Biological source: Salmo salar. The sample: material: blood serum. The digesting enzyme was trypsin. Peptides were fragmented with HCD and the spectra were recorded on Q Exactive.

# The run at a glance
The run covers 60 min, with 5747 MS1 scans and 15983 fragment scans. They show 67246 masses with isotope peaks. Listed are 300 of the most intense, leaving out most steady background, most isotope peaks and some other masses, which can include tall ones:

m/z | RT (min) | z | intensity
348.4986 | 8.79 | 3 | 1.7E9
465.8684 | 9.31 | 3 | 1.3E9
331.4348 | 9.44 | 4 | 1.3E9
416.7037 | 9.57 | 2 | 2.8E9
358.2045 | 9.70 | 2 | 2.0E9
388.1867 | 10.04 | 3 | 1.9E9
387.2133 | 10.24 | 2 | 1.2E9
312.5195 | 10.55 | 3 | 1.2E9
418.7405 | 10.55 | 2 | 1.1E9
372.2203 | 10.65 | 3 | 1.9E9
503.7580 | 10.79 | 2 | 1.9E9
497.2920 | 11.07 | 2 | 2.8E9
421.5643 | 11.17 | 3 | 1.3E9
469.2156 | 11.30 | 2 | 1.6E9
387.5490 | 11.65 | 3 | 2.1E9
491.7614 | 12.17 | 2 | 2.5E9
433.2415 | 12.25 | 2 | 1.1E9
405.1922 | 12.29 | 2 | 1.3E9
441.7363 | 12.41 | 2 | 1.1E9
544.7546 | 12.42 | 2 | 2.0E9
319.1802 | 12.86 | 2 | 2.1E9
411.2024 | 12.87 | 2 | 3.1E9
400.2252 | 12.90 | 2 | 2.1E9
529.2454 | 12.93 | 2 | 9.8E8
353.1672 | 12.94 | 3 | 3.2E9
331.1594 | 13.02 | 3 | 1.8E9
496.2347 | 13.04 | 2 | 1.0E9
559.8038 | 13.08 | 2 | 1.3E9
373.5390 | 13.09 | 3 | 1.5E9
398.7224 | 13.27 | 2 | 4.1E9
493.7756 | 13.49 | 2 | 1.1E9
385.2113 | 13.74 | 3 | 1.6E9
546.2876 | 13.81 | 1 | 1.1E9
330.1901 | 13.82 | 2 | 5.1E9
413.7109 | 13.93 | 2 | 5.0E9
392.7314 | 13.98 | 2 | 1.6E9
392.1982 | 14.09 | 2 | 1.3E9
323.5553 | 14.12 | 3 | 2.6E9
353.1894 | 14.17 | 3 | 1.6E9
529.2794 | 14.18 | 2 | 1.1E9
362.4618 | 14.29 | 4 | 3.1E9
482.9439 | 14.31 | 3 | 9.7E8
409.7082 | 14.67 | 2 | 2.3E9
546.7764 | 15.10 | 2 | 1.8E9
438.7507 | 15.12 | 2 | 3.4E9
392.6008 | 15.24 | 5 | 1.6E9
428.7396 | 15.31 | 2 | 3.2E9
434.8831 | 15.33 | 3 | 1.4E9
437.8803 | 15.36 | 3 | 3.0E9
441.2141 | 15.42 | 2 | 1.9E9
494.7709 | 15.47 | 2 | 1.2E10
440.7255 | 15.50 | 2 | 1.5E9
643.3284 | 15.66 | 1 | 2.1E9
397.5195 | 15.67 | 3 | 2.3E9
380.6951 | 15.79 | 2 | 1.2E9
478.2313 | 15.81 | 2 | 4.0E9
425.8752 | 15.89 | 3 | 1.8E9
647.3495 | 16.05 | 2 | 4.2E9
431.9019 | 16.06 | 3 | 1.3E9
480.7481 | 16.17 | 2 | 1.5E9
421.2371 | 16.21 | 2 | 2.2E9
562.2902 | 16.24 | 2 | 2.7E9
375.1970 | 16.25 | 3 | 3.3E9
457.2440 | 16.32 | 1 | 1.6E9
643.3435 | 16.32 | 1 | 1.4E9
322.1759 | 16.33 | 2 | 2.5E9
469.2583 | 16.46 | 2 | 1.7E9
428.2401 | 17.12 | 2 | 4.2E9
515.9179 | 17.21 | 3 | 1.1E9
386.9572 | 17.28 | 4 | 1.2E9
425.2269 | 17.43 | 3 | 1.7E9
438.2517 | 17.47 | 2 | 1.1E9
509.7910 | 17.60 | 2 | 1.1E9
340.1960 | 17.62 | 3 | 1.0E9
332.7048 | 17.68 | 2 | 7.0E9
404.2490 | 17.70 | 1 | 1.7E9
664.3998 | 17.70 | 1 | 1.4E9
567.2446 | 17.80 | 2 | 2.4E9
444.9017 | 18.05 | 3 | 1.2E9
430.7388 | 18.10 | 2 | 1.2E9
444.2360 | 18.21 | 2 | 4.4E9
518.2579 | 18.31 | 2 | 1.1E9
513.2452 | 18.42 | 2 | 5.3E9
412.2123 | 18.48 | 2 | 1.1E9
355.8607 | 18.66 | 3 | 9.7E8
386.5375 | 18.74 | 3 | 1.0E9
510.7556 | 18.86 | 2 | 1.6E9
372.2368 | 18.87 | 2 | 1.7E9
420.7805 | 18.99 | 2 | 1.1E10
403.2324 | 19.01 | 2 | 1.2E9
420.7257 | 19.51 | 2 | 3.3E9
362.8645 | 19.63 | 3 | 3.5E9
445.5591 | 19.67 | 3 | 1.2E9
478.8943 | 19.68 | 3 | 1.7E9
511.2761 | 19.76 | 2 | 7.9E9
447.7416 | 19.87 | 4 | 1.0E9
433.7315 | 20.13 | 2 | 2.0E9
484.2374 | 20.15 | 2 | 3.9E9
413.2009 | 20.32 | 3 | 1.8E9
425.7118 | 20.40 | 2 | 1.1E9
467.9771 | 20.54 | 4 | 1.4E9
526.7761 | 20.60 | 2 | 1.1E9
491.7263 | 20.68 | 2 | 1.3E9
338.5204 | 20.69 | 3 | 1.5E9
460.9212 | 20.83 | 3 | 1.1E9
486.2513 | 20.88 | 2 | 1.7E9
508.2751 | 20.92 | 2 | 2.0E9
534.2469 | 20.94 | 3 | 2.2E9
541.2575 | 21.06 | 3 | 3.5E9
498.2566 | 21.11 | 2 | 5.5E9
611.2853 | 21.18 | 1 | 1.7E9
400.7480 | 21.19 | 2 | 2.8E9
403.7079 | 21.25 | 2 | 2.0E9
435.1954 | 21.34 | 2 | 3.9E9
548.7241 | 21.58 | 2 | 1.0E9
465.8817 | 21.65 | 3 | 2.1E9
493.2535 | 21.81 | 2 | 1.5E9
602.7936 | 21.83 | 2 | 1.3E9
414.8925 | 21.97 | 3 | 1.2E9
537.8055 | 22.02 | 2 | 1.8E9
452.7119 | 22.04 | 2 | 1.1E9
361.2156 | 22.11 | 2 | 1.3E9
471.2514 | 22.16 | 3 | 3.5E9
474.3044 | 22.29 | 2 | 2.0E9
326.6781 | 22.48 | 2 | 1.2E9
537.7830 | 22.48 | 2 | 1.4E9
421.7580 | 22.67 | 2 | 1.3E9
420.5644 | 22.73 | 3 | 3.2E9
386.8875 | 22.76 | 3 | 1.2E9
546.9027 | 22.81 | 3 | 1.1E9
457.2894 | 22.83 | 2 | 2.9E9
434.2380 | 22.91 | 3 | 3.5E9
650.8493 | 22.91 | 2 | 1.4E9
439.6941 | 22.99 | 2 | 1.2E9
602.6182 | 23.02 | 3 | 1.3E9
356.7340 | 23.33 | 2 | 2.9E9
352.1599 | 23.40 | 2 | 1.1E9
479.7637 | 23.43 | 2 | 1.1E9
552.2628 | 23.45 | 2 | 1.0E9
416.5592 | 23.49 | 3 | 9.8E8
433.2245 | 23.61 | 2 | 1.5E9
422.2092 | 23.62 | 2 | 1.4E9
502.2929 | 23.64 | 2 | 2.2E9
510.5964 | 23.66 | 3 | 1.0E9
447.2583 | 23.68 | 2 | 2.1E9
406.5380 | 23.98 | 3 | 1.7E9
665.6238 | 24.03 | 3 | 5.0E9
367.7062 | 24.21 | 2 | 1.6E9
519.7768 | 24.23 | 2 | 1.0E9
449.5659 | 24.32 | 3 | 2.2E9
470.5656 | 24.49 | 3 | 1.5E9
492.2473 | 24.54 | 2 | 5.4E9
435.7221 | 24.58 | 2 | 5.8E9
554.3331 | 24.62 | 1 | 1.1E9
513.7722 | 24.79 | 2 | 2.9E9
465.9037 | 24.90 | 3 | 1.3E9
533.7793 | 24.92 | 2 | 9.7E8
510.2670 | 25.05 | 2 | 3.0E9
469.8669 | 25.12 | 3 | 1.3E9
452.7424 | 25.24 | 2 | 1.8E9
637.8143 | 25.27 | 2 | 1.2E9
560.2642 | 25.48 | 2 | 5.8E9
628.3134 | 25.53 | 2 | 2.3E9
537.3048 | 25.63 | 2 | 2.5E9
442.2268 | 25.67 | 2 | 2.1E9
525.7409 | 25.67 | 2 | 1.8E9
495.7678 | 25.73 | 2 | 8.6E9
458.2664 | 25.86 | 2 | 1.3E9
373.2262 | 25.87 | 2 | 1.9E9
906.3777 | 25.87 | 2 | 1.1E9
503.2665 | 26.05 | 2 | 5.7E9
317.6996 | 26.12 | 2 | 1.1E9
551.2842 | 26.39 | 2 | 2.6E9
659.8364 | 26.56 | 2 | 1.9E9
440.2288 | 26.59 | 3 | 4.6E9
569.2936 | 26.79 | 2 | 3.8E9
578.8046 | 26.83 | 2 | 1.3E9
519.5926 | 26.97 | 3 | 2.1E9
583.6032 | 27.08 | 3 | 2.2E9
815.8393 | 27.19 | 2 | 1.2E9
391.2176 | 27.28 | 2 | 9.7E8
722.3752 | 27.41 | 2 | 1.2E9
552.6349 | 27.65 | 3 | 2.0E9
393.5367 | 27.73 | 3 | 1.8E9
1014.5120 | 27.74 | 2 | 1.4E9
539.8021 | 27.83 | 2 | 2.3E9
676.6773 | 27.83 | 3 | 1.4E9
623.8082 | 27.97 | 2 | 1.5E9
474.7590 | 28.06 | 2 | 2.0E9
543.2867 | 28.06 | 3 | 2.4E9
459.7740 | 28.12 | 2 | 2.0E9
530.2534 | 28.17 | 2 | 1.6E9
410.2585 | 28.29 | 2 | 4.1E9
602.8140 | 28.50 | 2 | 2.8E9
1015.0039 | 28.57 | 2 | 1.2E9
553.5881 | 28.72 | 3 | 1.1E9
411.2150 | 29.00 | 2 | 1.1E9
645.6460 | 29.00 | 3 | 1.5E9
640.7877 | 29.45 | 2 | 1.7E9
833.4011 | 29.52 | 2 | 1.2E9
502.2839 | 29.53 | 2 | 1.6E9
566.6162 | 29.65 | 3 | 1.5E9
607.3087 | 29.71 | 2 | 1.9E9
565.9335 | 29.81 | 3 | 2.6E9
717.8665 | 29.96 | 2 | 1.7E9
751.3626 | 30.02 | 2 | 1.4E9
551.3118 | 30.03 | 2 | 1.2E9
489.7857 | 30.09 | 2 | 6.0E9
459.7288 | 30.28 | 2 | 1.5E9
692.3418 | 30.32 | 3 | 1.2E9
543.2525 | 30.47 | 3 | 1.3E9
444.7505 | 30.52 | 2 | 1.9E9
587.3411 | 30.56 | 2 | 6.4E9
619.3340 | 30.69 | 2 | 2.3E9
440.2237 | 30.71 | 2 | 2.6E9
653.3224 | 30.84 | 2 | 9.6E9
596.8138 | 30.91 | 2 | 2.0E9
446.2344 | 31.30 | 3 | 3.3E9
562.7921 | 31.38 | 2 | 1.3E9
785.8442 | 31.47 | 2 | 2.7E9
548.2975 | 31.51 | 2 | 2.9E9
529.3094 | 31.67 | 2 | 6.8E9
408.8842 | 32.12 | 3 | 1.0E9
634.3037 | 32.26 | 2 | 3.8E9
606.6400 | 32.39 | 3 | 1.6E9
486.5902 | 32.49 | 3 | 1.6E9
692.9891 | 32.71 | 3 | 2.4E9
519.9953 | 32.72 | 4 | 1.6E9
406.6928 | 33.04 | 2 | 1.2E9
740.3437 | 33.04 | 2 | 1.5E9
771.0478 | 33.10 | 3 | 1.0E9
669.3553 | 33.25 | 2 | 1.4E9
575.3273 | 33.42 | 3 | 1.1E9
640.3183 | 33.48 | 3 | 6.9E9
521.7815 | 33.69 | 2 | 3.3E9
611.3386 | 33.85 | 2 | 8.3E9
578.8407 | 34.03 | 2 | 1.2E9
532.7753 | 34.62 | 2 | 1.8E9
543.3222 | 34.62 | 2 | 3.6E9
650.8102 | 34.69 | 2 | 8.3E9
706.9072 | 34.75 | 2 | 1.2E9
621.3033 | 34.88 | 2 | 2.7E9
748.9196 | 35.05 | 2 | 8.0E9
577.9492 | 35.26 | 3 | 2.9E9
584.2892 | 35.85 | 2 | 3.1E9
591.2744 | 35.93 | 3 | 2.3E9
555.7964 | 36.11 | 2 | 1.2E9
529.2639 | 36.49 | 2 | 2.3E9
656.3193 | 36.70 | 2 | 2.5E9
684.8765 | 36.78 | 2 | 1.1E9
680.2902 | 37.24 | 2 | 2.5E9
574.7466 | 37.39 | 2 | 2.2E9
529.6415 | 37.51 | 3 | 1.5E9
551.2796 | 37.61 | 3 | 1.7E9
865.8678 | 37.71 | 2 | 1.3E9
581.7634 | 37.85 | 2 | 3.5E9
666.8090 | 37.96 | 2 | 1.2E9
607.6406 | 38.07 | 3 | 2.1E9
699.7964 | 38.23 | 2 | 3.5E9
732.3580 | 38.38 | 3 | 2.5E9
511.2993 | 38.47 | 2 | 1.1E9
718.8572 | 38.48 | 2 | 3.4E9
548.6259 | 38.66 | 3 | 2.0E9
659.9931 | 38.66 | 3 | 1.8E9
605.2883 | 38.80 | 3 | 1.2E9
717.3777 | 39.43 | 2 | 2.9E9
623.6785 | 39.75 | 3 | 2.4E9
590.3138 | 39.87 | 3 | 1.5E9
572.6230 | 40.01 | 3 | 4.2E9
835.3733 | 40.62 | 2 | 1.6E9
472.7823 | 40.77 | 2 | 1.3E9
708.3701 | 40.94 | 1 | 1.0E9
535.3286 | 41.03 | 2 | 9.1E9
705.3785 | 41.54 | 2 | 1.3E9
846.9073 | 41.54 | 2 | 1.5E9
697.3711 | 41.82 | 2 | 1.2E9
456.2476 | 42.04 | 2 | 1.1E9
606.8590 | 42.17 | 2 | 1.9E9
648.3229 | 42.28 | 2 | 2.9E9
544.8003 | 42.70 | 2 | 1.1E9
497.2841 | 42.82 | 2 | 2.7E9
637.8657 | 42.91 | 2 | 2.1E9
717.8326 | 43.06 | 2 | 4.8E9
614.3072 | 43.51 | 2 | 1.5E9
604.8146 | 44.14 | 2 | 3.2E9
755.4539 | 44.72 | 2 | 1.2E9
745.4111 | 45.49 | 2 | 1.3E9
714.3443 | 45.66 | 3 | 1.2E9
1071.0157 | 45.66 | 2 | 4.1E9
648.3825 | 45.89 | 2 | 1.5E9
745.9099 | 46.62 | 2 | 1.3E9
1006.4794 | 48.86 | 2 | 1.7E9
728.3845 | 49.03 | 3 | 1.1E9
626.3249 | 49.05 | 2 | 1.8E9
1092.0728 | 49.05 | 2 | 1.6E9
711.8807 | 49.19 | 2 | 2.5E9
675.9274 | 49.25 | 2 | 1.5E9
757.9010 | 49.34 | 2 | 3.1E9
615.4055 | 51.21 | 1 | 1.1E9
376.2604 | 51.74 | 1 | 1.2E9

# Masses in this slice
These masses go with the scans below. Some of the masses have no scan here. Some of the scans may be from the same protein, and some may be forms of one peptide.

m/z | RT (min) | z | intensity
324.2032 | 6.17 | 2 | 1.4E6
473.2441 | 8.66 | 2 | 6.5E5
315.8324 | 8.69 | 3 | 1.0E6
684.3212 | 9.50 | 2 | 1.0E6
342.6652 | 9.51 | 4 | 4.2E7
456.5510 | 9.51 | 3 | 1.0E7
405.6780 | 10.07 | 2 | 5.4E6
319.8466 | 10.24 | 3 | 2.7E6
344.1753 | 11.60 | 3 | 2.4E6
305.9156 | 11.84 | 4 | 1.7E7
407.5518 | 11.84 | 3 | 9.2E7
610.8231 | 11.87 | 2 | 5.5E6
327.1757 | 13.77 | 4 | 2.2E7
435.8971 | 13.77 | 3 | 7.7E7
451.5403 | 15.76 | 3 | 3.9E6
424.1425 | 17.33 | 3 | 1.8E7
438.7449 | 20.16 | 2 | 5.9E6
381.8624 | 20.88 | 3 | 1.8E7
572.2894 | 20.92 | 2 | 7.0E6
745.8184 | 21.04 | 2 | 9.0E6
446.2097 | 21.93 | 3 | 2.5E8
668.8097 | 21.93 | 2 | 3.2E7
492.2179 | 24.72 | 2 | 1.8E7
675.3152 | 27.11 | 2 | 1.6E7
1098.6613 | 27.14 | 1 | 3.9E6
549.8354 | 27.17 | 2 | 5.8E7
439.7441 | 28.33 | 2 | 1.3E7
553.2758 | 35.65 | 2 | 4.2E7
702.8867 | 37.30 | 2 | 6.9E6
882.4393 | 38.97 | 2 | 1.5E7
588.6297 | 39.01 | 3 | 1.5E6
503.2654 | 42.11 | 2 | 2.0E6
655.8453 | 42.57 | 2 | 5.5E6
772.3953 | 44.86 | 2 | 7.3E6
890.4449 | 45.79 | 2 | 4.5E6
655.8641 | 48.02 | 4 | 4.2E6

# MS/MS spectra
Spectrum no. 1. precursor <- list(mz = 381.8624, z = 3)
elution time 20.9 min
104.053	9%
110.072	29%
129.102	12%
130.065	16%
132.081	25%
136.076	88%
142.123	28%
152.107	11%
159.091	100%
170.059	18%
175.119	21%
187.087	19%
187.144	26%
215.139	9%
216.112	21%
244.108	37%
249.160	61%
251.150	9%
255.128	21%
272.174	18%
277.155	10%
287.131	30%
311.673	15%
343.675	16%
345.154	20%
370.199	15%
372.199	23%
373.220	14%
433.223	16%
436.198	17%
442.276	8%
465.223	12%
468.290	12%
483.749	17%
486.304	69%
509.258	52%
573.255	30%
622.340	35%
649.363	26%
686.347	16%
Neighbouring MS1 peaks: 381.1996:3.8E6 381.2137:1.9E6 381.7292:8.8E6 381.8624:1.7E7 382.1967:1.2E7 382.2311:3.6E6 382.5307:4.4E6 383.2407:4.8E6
Suggested sequence: LTGWLHNM(ox)R
Posterior probability: 0.99
Runners-up: none found
From: Antithrombin-III (antithrombin, Q9PTA8)
Fragment assignments: 175.119 y1; 436.198 y3; 573.255 y4; 287.131 y4 2+; 686.347 y5; 343.675 y5 2+; 465.223 y7 2+; 215.139 b2; 372.199 y3-CH4SO; 509.258 y4-CH4SO; 622.340 y5-CH4SO; 311.673 y5-CH4SO 2+; 433.223 y7-CH4SO 2+; 187.144 a2; 345.154 internal TGW; 104.053 imm. M; 110.072 imm. H; 159.091 imm. W

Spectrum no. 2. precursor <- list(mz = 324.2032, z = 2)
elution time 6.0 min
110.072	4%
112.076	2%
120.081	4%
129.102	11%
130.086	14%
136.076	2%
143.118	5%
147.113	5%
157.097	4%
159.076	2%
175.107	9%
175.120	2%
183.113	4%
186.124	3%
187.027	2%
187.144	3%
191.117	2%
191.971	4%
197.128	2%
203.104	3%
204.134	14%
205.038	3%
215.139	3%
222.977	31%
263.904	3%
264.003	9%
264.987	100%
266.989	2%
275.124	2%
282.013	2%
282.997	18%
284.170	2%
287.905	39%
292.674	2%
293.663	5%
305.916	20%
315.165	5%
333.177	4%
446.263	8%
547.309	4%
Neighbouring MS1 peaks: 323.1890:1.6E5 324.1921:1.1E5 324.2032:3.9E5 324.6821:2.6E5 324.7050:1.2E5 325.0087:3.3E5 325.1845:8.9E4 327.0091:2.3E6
Suggested sequence: not identified

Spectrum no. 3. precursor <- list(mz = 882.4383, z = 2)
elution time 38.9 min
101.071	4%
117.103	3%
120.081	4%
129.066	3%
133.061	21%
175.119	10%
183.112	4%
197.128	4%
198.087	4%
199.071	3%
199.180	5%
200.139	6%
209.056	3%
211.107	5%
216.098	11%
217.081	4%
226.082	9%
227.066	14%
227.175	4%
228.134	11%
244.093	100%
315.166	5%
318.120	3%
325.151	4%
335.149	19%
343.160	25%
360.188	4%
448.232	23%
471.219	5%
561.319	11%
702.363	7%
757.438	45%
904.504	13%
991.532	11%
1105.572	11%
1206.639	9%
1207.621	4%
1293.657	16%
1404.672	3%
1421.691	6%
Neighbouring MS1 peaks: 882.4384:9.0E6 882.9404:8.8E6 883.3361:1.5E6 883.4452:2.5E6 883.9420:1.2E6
Suggested sequence: DQVQSTNSFPVIIC(cam)R
Posterior probability: 0.99
Runners-up: none found
From: Ribonuclease-like 3 (LOC106604501, A0A1S3RS25)
Fragment assignments: 175.119 y1; 335.149 y2; 448.232 y3; 561.319 y4; 757.438 y6; 904.504 y7; 991.532 y8; 1105.572 y9; 1206.639 y10; 1293.657 y11; 244.093 b2; 343.160 b3; 471.219 b4; 318.120 y2-NH3; 1404.672 y12-NH3; 702.363 y12-H2O 2+; 226.082 b2-H2O; 227.066 b2-NH3; 325.151 b3-H2O; 216.098 a2; 315.166 a3; 197.128 internal PV; 199.180 internal II-CO; 200.139 internal QV-CO; 227.175 internal II; 228.134 internal QV; 101.071 imm. Q; 120.081 imm. F

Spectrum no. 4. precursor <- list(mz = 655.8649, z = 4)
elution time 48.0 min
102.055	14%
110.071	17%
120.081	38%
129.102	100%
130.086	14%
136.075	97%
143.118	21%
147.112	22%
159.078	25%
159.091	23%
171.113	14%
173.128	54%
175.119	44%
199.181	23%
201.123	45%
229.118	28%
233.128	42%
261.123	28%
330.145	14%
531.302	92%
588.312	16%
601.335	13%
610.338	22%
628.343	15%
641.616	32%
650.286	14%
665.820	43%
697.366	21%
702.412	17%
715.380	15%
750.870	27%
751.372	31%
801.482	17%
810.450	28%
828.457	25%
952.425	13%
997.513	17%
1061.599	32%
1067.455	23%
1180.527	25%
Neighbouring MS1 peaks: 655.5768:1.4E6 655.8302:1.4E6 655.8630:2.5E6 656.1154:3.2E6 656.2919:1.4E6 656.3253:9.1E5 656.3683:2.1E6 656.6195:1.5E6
Suggested sequence: LTYHISLPYSILGTPYVENAIKK
Posterior probability: 0.90
Runners-up: none found
From: Selenoprotein Pa isoform X1 (selenop, A0ABM3DW32)
Fragment assignments: 147.112 y1; 702.412 y6; 801.482 y7; 1061.599 y9; 531.302 y9 2+; 610.338 y11 2+; 628.343 b5; 715.380 b6; 828.457 b7; 588.312 b10 2+; 129.102 y1-H2O; 130.086 y1-NH3; 601.335 y11-H2O 2+; 697.366 b6-H2O; 810.450 b7-H2O; 102.055 imm. E; 110.071 imm. H; 136.075 imm. Y

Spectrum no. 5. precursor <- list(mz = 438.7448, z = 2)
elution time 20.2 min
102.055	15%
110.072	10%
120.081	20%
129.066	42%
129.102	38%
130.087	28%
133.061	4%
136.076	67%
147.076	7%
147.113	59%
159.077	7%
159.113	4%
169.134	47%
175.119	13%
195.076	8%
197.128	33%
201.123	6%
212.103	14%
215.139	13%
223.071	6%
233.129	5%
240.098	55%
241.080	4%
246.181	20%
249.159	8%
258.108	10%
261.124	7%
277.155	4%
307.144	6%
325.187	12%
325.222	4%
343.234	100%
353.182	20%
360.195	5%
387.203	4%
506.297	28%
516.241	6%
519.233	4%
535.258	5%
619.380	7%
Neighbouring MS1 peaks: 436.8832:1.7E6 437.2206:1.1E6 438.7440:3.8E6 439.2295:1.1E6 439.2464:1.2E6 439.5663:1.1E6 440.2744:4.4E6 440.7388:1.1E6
Suggested sequence: EQLYPVK
Posterior probability: 0.98
Runners-up: none found
From: Interleukin 1 receptor accessory protein (il-1racp, Q70YG5)
Fragment assignments: 147.113 y1; 246.181 y2; 343.234 y3; 506.297 y4; 619.380 y5; 258.108 b2; 129.102 y1-H2O; 130.087 y1-NH3; 325.222 y3-H2O; 240.098 b2-H2O; 241.080 b2-NH3; 353.182 b3-H2O; 516.241 b4-H2O; 102.055 a1; 169.134 internal PV-CO; 197.128 internal PV; 233.129 internal YP-CO; 249.159 internal LY-CO; 261.124 internal YP; 277.155 internal LY; 136.076 imm. Y

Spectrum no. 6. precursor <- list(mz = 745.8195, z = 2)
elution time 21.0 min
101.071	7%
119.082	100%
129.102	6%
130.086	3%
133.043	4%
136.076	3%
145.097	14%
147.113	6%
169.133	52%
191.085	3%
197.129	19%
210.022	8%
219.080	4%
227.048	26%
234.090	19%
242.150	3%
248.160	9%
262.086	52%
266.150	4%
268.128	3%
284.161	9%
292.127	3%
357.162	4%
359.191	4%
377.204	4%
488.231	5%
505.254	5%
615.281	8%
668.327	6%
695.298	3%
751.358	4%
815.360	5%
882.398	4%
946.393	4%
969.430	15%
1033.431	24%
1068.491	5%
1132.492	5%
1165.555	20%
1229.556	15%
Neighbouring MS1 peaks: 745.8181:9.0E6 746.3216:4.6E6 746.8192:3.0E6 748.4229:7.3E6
Suggested sequence: TC(cam)PVSMM(ox)YQETK
Posterior probability: 0.95
Runners-up: none found
From: Antithrombin-III (antithrombin, Q9PTA8)
Fragment assignments: 147.113 y1; 248.160 y2; 377.204 y3; 668.327 y5; 815.360 y6; 946.393 y7; 1033.431 y8; 1132.492 y9; 1229.556 y10; 615.281 y10 2+; 695.298 y11 2+; 262.086 b2; 129.102 y1-H2O; 130.086 y1-NH3; 359.191 y3-H2O; 488.231 y4-NH3; 751.358 y6-CH4SO; 882.398 y7-CH4SO; 969.430 y8-CH4SO; 1165.555 y10-CH4SO; 234.090 a2; 266.150 internal PVS-H2O; 284.161 internal PVS; 357.162 internal C(cam)PV; 101.071 imm. Q; 133.043 imm. C(cam); 136.076 imm. Y

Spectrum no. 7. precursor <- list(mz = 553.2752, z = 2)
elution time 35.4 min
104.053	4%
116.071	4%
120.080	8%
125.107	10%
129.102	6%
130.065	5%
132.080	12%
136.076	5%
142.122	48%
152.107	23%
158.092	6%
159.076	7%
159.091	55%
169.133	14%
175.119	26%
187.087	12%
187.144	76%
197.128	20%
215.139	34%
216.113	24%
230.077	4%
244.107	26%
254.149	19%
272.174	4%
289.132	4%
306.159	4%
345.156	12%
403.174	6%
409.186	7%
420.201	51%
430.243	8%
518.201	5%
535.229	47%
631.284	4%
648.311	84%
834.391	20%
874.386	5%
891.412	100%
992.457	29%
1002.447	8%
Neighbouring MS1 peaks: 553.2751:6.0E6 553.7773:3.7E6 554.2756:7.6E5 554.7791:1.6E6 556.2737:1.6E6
Suggested sequence: LTGWLDNMR
Posterior probability: 0.99
Runners-up: none found
From: a variant or close relative of Antithrombin-III (antithrombin, Q9PTA8)
Fragment assignments: 175.119 y1; 306.159 y2; 420.201 y3; 535.229 y4; 648.311 y5; 834.391 y6; 891.412 y7; 992.457 y8; 215.139 b2; 158.092 y1-NH3; 289.132 y2-NH3; 403.174 y3-NH3; 518.201 y4-NH3; 631.284 y5-NH3; 409.186 y6-NH3 2+; 874.386 y7-NH3; 197.128 b2-H2O; 254.149 b3-H2O; 187.144 a2; 159.076 internal TG; 216.113 internal GW-CO; 230.077 internal DN; 244.107 internal GW; 345.156 internal TGW; 104.053 imm. M; 159.091 imm. W

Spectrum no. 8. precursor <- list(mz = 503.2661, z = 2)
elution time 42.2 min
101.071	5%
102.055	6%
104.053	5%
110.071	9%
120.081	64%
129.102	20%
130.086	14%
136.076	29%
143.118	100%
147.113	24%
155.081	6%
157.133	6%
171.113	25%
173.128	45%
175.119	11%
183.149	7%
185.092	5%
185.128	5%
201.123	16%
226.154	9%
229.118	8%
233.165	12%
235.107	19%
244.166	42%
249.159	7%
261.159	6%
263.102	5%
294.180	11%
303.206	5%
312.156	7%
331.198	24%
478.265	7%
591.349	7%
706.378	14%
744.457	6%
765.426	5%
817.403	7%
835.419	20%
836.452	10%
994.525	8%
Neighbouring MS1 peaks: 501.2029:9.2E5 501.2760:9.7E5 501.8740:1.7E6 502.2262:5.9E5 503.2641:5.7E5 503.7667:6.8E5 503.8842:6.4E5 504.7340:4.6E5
Suggested sequence: GLEDLFSPK
Posterior probability: 0.99
Runners-up: none found
From: Antithrombin-III (antithrombin, Q9PTA8)
Fragment assignments: 147.113 y1; 244.166 y2; 331.198 y3; 478.265 y4; 591.349 y5; 706.378 y6; 835.419 y7; 171.113 b2; 129.102 y1-H2O; 130.086 y1-NH3; 226.154 y2-H2O; 817.403 y7-H2O; 143.118 a2; 185.092 internal SP; 201.123 internal DL-CO; 229.118 internal DL; 233.165 internal LF-CO; 235.107 internal FS; 261.159 internal LF; 102.055 imm. E; 120.081 imm. F

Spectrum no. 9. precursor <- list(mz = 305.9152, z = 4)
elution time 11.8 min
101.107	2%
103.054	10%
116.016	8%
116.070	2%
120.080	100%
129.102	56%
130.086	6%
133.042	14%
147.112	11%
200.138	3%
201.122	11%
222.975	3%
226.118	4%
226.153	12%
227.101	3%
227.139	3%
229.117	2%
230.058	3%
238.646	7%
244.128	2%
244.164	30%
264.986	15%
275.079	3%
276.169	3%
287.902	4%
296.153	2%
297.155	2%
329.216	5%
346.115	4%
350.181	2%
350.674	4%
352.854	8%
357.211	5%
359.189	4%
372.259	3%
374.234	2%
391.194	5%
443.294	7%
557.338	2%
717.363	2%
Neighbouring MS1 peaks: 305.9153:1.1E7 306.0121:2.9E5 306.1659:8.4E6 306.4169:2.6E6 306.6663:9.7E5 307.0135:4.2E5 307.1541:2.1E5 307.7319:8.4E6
Suggested sequence: FKDIC(cam)NAKPK
Posterior probability: 0.99
Runners-up: none found
From: Antithrombin-III (antithrombin, Q9PTA8)
Fragment assignments: 147.112 y1; 244.164 y2; 372.259 y3; 443.294 y4; 557.338 y5; 717.363 y6; 359.189 y6 2+; 276.169 b2; 391.194 b3; 129.102 y1-H2O; 130.086 y1-NH3; 226.153 y2-H2O; 227.139 y2-NH3; 350.674 y6-NH3 2+; 244.128 b4-NH3 2+; 200.138 internal AK; 201.122 internal DI-CO; 229.117 internal DI; 275.079 internal C(cam)N; 346.115 internal C(cam)NA; 357.211 internal KDI; 101.107 imm. K; 120.080 imm. F; 133.042 imm. C(cam)

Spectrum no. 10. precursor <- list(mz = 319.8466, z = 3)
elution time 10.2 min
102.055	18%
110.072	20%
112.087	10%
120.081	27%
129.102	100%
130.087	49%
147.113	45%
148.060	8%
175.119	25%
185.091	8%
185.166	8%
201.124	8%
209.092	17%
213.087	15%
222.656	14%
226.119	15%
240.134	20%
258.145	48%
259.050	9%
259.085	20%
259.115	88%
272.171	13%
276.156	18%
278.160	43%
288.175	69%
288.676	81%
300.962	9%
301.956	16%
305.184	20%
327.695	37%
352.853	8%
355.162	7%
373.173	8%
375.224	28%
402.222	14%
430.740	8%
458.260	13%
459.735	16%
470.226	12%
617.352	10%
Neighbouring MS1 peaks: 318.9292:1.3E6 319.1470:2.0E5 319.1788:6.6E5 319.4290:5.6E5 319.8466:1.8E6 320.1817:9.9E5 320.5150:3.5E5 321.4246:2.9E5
Suggested sequence: LSGDPLDLK
Posterior probability: 0.85
Runners-up: none found
From: Polyamine-transporting ATPase 13A3 (LOC106613657, A0ABM3C9Z3)
Fragment assignments: 147.113 y1; 375.224 y3; 201.124 b2; 258.145 b3; 373.173 b4; 470.226 b5; 129.102 y1-H2O; 130.087 y1-NH3; 240.134 b3-H2O; 355.162 b4-H2O

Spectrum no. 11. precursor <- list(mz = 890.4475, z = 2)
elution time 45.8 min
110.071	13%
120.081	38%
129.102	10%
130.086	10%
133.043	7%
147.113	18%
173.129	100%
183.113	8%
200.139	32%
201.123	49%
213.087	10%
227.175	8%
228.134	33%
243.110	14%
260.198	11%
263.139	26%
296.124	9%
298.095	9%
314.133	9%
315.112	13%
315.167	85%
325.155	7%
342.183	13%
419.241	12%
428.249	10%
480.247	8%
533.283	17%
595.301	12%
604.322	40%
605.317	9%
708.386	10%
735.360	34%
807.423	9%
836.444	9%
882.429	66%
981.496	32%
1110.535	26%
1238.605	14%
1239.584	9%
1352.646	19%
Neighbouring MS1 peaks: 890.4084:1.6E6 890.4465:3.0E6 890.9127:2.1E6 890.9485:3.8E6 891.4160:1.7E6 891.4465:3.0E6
Suggested sequence: SINLNQEVFMANRPF
Posterior probability: 0.99
Runners-up: none found
From: a variant or close relative of Antithrombin-III (antithrombin, Q9PTA8)
Fragment assignments: 263.139 y2; 419.241 y3; 533.283 y4; 604.322 y5; 735.360 y6; 882.429 y7; 981.496 y8; 1110.535 y9; 1238.605 y10; 1352.646 y11; 201.123 b2; 315.167 b3; 428.249 b4; 183.113 b2-H2O; 173.129 a2; 200.139 internal IN-CO; 228.134 internal IN; 243.110 internal NQ; 120.081 imm. F

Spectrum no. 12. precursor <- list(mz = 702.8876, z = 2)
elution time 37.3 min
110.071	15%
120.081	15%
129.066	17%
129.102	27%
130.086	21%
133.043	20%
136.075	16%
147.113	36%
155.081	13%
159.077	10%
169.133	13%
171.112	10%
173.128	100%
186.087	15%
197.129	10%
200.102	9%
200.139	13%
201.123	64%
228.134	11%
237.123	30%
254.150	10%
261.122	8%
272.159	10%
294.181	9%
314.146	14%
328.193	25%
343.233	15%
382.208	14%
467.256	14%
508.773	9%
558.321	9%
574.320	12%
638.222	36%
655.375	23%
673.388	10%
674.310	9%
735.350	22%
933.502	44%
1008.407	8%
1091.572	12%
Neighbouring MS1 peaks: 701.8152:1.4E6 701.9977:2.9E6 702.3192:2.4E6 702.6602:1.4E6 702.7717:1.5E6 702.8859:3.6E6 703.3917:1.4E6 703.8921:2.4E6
Suggested sequence: SILGTPYVENAIK
Posterior probability: 0.99
Runners-up: none found
From: Selenoprotein Pa isoform X1 (selenop, A0ABM3DW32)
Fragment assignments: 147.113 y1; 574.320 y5; 673.388 y6; 933.502 y8; 467.256 y8 2+; 1091.572 y10; 201.123 b2; 129.102 y1-H2O; 130.086 y1-NH3; 655.375 y6-H2O; 328.193 y6-H2O 2+; 508.773 y9-H2O 2+; 173.128 a2; 159.077 internal GT; 171.112 internal LG; 186.087 internal NA; 254.150 internal LGT-H2O; 261.122 internal PY; 272.159 internal LGT; 674.310 internal PYVENA; 136.075 imm. Y

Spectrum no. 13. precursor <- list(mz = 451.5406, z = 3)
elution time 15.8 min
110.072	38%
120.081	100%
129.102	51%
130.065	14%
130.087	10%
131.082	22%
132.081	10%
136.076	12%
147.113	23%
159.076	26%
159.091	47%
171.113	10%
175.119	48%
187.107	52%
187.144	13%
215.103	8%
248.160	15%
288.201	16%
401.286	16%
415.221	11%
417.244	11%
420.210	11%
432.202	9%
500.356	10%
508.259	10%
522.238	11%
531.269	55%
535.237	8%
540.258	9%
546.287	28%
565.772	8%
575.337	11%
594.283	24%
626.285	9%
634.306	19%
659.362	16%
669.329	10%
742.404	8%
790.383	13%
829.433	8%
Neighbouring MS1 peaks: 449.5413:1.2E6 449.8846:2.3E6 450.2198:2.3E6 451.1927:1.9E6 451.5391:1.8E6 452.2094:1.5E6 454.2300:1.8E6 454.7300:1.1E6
Suggested sequence: TGDWSM(ox)KPVC(cam)R
Posterior probability: 0.99
Runners-up: none found
From: Beta-2-glycoprotein 1 (APOH, C0H7U1)
Fragment assignments: 175.119 y1; 531.269 y4; 659.362 y5; 540.258 y8 2+; 626.285 y10 2+; 159.076 b2; 742.404 y6-CH4SO; 829.433 y7-CH4SO; 508.259 y8-CH4SO 2+; 594.283 y10-CH4SO 2+; 131.082 a2; 159.091 imm. W

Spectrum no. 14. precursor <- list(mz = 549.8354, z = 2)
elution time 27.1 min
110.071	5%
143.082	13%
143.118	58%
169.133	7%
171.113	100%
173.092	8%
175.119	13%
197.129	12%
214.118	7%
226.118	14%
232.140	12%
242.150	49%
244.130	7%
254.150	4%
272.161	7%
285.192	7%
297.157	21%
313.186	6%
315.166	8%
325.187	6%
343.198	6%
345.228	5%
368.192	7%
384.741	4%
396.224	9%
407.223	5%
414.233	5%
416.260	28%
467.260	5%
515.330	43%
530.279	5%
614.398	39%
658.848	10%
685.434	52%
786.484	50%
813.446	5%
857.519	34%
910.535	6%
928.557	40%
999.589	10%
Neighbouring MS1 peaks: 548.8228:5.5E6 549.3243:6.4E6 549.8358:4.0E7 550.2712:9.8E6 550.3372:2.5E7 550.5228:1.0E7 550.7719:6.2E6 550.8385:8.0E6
Suggested sequence: VAAATAVVAIGR
Posterior probability: 0.99
Runners-up: none found
From: a variant or close relative of Antithrombin-III (antithrombin, Q9PTA8)
Fragment assignments: 175.119 y1; 232.140 y2; 345.228 y3; 416.260 y4; 515.330 y5; 614.398 y6; 685.434 y7; 786.484 y8; 857.519 y9; 928.557 y10; 999.589 y11; 171.113 b2; 242.150 b3; 313.186 b4; 414.233 b5; 384.741 y8-H2O 2+; 396.224 b5-H2O; 467.260 b6-H2O; 143.118 a2; 285.192 a4; 143.082 internal AA; 173.092 internal AT; 214.118 internal AAA; 226.118 internal AAT-H2O; 244.130 internal AAT; 254.150 internal TAV-H2O; 272.161 internal TAV; 315.166 internal AAAT; 343.198 internal ATAV

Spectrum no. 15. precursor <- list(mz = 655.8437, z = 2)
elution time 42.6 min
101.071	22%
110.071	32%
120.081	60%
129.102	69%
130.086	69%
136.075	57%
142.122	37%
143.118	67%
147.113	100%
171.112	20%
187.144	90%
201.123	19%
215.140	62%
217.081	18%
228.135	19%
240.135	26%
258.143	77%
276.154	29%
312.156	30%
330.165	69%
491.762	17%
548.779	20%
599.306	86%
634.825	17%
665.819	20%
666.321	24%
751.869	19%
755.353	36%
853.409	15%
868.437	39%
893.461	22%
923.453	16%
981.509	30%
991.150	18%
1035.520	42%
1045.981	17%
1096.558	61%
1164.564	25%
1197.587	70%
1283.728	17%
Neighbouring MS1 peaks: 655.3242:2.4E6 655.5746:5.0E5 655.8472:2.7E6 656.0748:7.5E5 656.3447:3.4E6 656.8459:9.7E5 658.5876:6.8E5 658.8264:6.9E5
Suggested sequence: no confident match

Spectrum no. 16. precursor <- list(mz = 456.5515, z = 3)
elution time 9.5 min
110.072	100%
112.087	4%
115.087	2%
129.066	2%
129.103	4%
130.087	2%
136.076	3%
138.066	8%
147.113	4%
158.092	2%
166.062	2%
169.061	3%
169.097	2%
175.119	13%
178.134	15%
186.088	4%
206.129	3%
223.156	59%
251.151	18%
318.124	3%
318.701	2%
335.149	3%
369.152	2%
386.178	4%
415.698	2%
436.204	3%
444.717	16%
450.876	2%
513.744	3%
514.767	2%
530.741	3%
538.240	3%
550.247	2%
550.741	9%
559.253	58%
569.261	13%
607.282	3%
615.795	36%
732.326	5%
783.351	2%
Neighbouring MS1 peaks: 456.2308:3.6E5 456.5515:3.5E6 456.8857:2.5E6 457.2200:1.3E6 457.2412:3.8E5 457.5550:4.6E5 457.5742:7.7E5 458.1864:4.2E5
Suggested sequence: HIGGDRYPHC(cam)R
Posterior probability: 0.99
Runners-up: none found
From: Ribonuclease-like 3 (LOC106604501, A0A1S3RS25)
Fragment assignments: 175.119 y1; 335.149 y2; 569.261 y4; 732.326 y5; 444.717 y6 2+; 530.741 y8 2+; 559.253 y9 2+; 615.795 y10 2+; 251.151 b2; 158.092 y1-NH3; 318.124 y2-NH3; 436.204 y6-NH3 2+; 550.247 y9-H2O 2+; 550.741 y9-NH3 2+; 607.282 y10-NH3 2+; 223.156 a2; 450.876 p-NH3 3+; 386.178 internal GGDR; 110.072 imm. H; 112.087 imm. R-NH3; 136.076 imm. Y

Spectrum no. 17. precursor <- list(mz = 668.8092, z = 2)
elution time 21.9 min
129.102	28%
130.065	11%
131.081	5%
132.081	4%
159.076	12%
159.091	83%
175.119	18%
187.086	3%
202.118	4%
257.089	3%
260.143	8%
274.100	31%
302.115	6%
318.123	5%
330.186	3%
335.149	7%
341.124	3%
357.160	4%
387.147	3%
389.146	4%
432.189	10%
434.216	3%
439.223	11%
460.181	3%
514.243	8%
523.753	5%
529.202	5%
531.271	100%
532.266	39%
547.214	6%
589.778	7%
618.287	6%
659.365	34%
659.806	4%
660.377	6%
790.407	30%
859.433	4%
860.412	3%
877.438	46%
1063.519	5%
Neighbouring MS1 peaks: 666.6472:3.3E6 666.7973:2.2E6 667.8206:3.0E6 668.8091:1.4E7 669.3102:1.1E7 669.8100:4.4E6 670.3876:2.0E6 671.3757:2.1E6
Against scan 13, the neutral mass is about 16.00 Da lighter. The peaks in common include scan 13's b2, y1, y4 and y5. Shifted by that mass, divided by the ion's charge: scan 13's y8 2+ to 532.266, y10 2+ to 618.287.
Suggested sequence: TGDWSMKPVC(cam)R
Posterior probability: 0.99
Runners-up: none found
From: Beta-2-glycoprotein 1 (APOH, C0H7U1)
Fragment assignments: 175.119 y1; 335.149 y2; 434.216 y3; 531.271 y4; 659.365 y5; 330.186 y5 2+; 790.407 y6; 877.438 y7; 439.223 y7 2+; 1063.519 y8; 532.266 y8 2+; 589.778 y9 2+; 618.287 y10 2+; 159.076 b2; 274.100 b3; 460.181 b4; 547.214 b5; 318.123 y2-NH3; 514.243 y4-NH3; 859.433 y7-H2O; 860.412 y7-NH3; 523.753 y8-NH3 2+; 529.202 b5-H2O; 131.081 a2; 432.189 a4; 659.806 p-H2O 2+; 260.143 internal MK; 302.115 internal DW; 357.160 internal PVC(cam); 389.146 internal DWS; 159.091 imm. W

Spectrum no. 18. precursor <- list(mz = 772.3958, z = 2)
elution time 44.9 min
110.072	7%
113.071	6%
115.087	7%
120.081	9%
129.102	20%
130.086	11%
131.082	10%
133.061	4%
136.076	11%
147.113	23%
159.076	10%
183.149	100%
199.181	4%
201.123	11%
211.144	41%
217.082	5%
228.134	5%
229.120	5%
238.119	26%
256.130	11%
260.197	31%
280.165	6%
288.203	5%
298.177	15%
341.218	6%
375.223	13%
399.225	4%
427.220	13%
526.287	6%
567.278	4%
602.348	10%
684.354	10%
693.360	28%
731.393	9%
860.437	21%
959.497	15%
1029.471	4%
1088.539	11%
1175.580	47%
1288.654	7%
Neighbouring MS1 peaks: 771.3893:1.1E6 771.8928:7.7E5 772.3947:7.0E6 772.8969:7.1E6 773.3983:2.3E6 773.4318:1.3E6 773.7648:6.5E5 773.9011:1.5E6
Suggested sequence: GTPLSEVEENLDLK
Posterior probability: 0.99
Runners-up: none found
From: a variant or close relative of Antithrombin-III (antithrombin, Q9PTA8)
Fragment assignments: 147.113 y1; 260.197 y2; 375.223 y3; 602.348 y5; 731.393 y6; 860.437 y7; 959.497 y8; 1088.539 y9; 1175.580 y10; 1288.654 y11; 693.360 y12 2+; 159.076 b2; 256.130 b3; 684.354 b7; 129.102 y1-H2O; 130.086 y1-NH3; 238.119 b3-H2O; 567.278 b6-H2O; 131.082 a2; 228.134 a3; 183.149 internal PL-CO; 201.123 internal LS; 211.144 internal PL; 217.082 internal SE; 229.120 internal EV; 280.165 internal PLS-H2O; 298.177 internal PLS; 399.225 internal TPLS; 427.220 internal PLSE; 526.287 internal PLSEV

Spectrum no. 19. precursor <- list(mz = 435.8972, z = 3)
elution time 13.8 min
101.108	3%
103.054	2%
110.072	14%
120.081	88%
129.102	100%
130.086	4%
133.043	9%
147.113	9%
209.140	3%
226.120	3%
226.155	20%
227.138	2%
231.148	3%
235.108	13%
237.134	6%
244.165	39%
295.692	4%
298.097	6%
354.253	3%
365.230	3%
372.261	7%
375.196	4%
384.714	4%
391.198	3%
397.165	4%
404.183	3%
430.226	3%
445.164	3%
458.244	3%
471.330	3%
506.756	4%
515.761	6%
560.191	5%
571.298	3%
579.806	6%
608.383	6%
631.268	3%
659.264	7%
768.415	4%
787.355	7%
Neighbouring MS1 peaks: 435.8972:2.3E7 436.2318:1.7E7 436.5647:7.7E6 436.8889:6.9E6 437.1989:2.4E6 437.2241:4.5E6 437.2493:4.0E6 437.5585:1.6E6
Suggested sequence: FKDFC(cam)HVKPK
Posterior probability: 0.99
Runners-up: none found
From: a variant or close relative of Antithrombin-III (antithrombin, Q9PTA8)
Fragment assignments: 147.113 y1; 244.165 y2; 372.261 y3; 471.330 y4; 608.383 y5; 768.415 y6; 384.714 y6 2+; 458.244 y7 2+; 515.761 y8 2+; 579.806 y9 2+; 391.198 b3; 129.102 y1-H2O; 130.086 y1-NH3; 226.155 y2-H2O; 227.138 y2-NH3; 354.253 y3-H2O; 506.756 y8-H2O 2+; 571.298 y9-NH3 2+; 430.226 p-NH3 3+; 209.140 internal HV-CO; 237.134 internal HV; 298.097 internal C(cam)H; 365.230 internal HVK; 397.165 internal C(cam)HV; 445.164 internal FC(cam)H; 560.191 internal DFC(cam)H; 101.108 imm. K; 110.072 imm. H; 120.081 imm. F; 133.043 imm. C(cam)

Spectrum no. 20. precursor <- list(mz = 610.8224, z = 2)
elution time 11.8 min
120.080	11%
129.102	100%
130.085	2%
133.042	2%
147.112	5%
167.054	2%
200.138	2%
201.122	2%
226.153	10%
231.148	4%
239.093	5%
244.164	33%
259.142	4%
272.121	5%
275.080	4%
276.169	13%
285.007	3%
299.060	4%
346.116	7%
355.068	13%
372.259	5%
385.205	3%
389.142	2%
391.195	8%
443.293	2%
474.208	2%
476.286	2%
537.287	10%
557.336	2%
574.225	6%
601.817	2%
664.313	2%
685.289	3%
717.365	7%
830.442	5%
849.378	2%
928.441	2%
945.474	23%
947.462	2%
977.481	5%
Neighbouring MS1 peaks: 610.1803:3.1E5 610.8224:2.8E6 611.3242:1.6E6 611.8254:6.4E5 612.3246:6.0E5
The same neutral mass as scan 9, at another charge and at about the same time. Recurring here: scan 9's b2, b3, y1, y2, y3, y4, y5 and y6.
Suggested sequence: FKDIC(cam)NAKPK
Posterior probability: 0.99
Runners-up: none found
From: Antithrombin-III (antithrombin, Q9PTA8)
Fragment assignments: 147.112 y1; 244.164 y2; 372.259 y3; 443.293 y4; 557.336 y5; 717.365 y6; 830.442 y7; 945.474 y8; 537.287 y9 2+; 276.169 b2; 391.195 b3; 664.313 b5; 849.378 b7; 977.481 b8; 129.102 y1-H2O; 130.085 y1-NH3; 226.153 y2-H2O; 928.441 y8-NH3; 259.142 b2-NH3; 601.817 p-H2O 2+; 200.138 internal AK; 275.080 internal C(cam)N; 346.116 internal C(cam)NA; 474.208 internal C(cam)NAK; 120.080 imm. F; 133.042 imm. C(cam)

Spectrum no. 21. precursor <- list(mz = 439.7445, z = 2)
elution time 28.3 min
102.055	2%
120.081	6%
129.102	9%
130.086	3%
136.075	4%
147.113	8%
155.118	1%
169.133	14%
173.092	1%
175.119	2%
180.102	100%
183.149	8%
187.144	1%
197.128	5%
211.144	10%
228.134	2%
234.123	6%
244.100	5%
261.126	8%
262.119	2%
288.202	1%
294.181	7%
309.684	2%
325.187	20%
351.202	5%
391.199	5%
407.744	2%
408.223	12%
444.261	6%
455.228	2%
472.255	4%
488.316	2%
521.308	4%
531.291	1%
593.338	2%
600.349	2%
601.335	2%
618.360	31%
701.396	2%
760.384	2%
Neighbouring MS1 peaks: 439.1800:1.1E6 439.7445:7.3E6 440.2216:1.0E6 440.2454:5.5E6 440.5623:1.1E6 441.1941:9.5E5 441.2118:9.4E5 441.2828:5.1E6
Suggested sequence: LM(ox)PLNFK
Posterior probability: 0.99
Runners-up: none found
From: Antithrombin-III (antithrombin, Q9PTA8)
Fragment assignments: 147.113 y1; 294.181 y2; 408.223 y3; 521.308 y4; 618.360 y5; 309.684 y5 2+; 261.126 b2; 129.102 y1-H2O; 130.086 y1-NH3; 391.199 y3-NH3; 601.335 y5-NH3; 701.396 y6-CH4SO; 197.128 b2-CH4SO; 407.744 p-CH4SO 2+; 325.187 internal PLN; 472.255 internal PLNF; 120.081 imm. F

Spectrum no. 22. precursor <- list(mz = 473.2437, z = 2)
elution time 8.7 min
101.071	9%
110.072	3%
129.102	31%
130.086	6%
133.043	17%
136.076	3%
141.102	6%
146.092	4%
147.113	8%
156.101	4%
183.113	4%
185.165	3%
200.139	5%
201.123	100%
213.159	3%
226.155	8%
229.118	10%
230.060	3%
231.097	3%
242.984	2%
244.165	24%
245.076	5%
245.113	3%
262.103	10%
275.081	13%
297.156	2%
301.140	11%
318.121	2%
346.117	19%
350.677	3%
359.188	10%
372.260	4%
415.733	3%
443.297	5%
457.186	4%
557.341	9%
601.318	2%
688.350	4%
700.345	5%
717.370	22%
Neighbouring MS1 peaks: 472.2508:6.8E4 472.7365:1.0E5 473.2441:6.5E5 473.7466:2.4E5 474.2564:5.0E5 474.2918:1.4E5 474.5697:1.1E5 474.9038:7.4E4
Compared with scan 20, this peptide measures about 275.16 Da lighter. Shared peaks include that scan's y1, y2, y3, y4, y5 and y6.
Suggested sequence: DIC(cam)NAKPK
Posterior probability: 0.99
Runners-up: none found
From: Antithrombin-III (antithrombin, Q9PTA8)
Fragment assignments: 147.113 y1; 244.165 y2; 372.260 y3; 443.297 y4; 557.341 y5; 717.370 y6; 359.188 y6 2+; 415.733 y7 2+; 229.118 b2; 129.102 y1-H2O; 130.086 y1-NH3; 226.155 y2-H2O; 700.345 y6-NH3; 350.677 y6-NH3 2+; 201.123 a2; 200.139 internal AK; 275.081 internal C(cam)N; 346.117 internal C(cam)NA; 133.043 imm. C(cam)

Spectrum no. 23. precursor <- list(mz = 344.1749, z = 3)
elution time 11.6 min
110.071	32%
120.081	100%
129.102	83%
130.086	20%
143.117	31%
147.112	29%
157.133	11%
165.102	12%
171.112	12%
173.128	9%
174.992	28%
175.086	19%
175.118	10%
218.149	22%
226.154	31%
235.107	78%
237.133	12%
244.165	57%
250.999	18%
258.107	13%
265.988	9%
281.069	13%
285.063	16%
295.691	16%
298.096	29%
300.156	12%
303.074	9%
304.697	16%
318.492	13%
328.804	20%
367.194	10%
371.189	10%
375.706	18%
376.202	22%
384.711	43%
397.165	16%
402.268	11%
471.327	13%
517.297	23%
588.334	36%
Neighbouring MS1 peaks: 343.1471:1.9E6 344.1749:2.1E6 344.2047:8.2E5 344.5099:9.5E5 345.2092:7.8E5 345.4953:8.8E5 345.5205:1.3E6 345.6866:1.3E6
Against scan 19, this peptide measures about 275.17 Da lighter. Recurring here: scan 19's y1, y2, y4 and y6 2+.
Suggested sequence: DFC(cam)HVKPK
Posterior probability: 0.99
Runners-up: none found
From: a variant or close relative of Antithrombin-III (antithrombin, Q9PTA8)
Fragment assignments: 147.112 y1; 244.165 y2; 471.327 y4; 304.697 y5 2+; 384.711 y6 2+; 129.102 y1-H2O; 130.086 y1-NH3; 226.154 y2-H2O; 376.202 y6-NH3 2+; 235.107 a2; 237.133 internal HV; 298.096 internal C(cam)H; 397.165 internal C(cam)HV; 110.071 imm. H; 120.081 imm. F

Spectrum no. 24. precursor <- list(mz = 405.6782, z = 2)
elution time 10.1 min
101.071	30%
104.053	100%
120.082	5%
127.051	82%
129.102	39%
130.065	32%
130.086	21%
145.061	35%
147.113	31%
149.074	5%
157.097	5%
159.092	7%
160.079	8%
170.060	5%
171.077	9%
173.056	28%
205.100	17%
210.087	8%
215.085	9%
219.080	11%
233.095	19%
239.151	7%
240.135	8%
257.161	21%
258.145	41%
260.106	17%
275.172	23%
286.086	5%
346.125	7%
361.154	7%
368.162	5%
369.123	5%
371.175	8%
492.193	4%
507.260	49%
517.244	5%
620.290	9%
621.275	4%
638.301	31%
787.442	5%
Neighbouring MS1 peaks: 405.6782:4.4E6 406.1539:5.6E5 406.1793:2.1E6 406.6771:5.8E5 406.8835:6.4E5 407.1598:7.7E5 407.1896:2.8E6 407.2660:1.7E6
Suggested sequence: GDMTMQK
Posterior probability: 0.80
Runners-up: none found
From: Ribonuclease-like 3 (LOC106604501, A0A1S3RS25), if the peptide is right
Fragment assignments: 147.113 y1; 275.172 y2; 507.260 y4; 638.301 y5; 173.056 b2; 129.102 y1-H2O; 130.086 y1-NH3; 257.161 y2-H2O; 258.145 y2-NH3; 620.290 y5-H2O; 621.275 y5-NH3; 368.162 y6-H2O 2+; 286.086 b3-H2O; 145.061 a2; 205.100 internal MT-CO; 215.085 internal MT-H2O; 233.095 internal MT; 260.106 internal MQ; 361.154 internal TMQ; 492.193 internal MTMQ; 101.071 imm. Q; 104.053 imm. M

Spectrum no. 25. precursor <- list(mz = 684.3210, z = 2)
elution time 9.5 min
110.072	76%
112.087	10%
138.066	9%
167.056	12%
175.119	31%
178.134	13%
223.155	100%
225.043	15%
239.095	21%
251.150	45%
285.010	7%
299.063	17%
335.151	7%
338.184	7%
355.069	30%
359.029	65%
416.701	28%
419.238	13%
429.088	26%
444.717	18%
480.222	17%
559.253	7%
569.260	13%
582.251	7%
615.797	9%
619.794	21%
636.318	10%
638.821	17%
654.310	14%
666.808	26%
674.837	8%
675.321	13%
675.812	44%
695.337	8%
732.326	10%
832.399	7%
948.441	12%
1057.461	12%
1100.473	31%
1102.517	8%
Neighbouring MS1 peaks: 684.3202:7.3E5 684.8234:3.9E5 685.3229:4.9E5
Same neutral mass as scan 16, at another charge and at about the same time. The peaks in common include scan 16's b2, y1, y2, y4, y5, y6 2+, y9 2+ and y10 2+.
Suggested sequence: HIGGDRYPHC(cam)R
Posterior probability: 0.99
Runners-up: none found
From: Ribonuclease-like 3 (LOC106604501, A0A1S3RS25)
Fragment assignments: 175.119 y1; 335.151 y2; 569.260 y4; 732.326 y5; 444.717 y6 2+; 559.253 y9 2+; 615.797 y10 2+; 251.150 b2; 480.222 b5; 636.318 b6; 1100.473 y9-NH3; 223.155 a2; 675.321 p-H2O 2+; 675.812 p-NH3 2+; 110.072 imm. H; 112.087 imm. R-NH3

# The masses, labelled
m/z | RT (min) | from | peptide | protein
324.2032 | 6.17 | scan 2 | not assigned | -
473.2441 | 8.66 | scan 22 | DIC(cam)NAKPK | antithrombin
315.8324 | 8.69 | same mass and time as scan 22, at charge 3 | DIC(cam)NAKPK | antithrombin
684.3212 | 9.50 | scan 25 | HIGGDRYPHC(cam)R | Ribonuclease-like 3 (A0A1S3RS25)
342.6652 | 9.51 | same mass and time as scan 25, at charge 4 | HIGGDRYPHC(cam)R | Ribonuclease-like 3 (A0A1S3RS25)
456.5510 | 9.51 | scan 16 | HIGGDRYPHC(cam)R | Ribonuclease-like 3 (A0A1S3RS25)
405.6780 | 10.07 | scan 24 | GDMTMQK (uncertain) | Ribonuclease-like 3 (A0A1S3RS25), if the peptide is right
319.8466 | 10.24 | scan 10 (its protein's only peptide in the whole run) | LSGDPLDLK | Polyamine-transporting ATPase 13A3 (A0ABM3C9Z3) (rests on one peptide)
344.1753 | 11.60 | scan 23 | DFC(cam)HVKPK | a variant or close relative of antithrombin
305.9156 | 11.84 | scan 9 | FKDIC(cam)NAKPK | antithrombin
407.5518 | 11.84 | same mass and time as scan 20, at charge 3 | FKDIC(cam)NAKPK | antithrombin
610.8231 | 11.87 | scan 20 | FKDIC(cam)NAKPK | antithrombin
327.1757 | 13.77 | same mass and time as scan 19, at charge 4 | FKDFC(cam)HVKPK | a variant or close relative of antithrombin
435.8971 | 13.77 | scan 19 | FKDFC(cam)HVKPK | a variant or close relative of antithrombin
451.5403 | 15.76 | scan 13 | TGDWSM(ox)KPVC(cam)R | APOH
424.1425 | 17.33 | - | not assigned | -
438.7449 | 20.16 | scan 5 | EQLYPVK | il-1racp
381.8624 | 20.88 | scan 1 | LTGWLHNM(ox)R | antithrombin
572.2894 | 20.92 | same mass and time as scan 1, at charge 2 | LTGWLHNM(ox)R | antithrombin
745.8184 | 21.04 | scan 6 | TC(cam)PVSMM(ox)YQETK | antithrombin
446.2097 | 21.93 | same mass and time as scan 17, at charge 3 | TGDWSMKPVC(cam)R | APOH
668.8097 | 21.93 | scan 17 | TGDWSMKPVC(cam)R | APOH
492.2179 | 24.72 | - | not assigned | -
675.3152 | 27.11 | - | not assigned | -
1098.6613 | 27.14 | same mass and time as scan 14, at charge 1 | VAAATAVVAIGR | a variant or close relative of antithrombin
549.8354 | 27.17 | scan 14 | VAAATAVVAIGR | a variant or close relative of antithrombin
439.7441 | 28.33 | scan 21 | LM(ox)PLNFK | antithrombin
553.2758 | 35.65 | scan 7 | LTGWLDNMR | a variant or close relative of antithrombin
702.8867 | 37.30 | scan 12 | SILGTPYVENAIK | selenop
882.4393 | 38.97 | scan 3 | DQVQSTNSFPVIIC(cam)R | Ribonuclease-like 3 (A0A1S3RS25)
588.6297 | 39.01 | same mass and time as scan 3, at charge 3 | DQVQSTNSFPVIIC(cam)R | Ribonuclease-like 3 (A0A1S3RS25)
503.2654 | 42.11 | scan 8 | GLEDLFSPK | antithrombin
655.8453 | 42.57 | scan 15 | not assigned | -
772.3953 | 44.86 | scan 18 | GTPLSEVEENLDLK | a variant or close relative of antithrombin
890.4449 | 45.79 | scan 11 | SINLNQEVFMANRPF | a variant or close relative of antithrombin
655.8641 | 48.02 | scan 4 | LTYHISLPYSILGTPYVENAIKK | selenop

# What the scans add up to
- Scans 1, 6, 7, 8, 9, 11, 14, 18, 19, 20, 21, 22 and 23: 12 peptides of Antithrombin-III (antithrombin, Q9PTA8) or of its close relatives.
- Scans 3, 16 and 25: 2 peptides of Ribonuclease-like 3 (LOC106604501, A0A1S3RS25). These scans cover residues 92-117 of its 147 residues. Scan 24 may belong here too.
- Scans 4 and 12: 2 peptides of Selenoprotein Pa isoform X1 (selenop, A0ABM3DW32). These scans cover residues 157-179 of its 415 residues.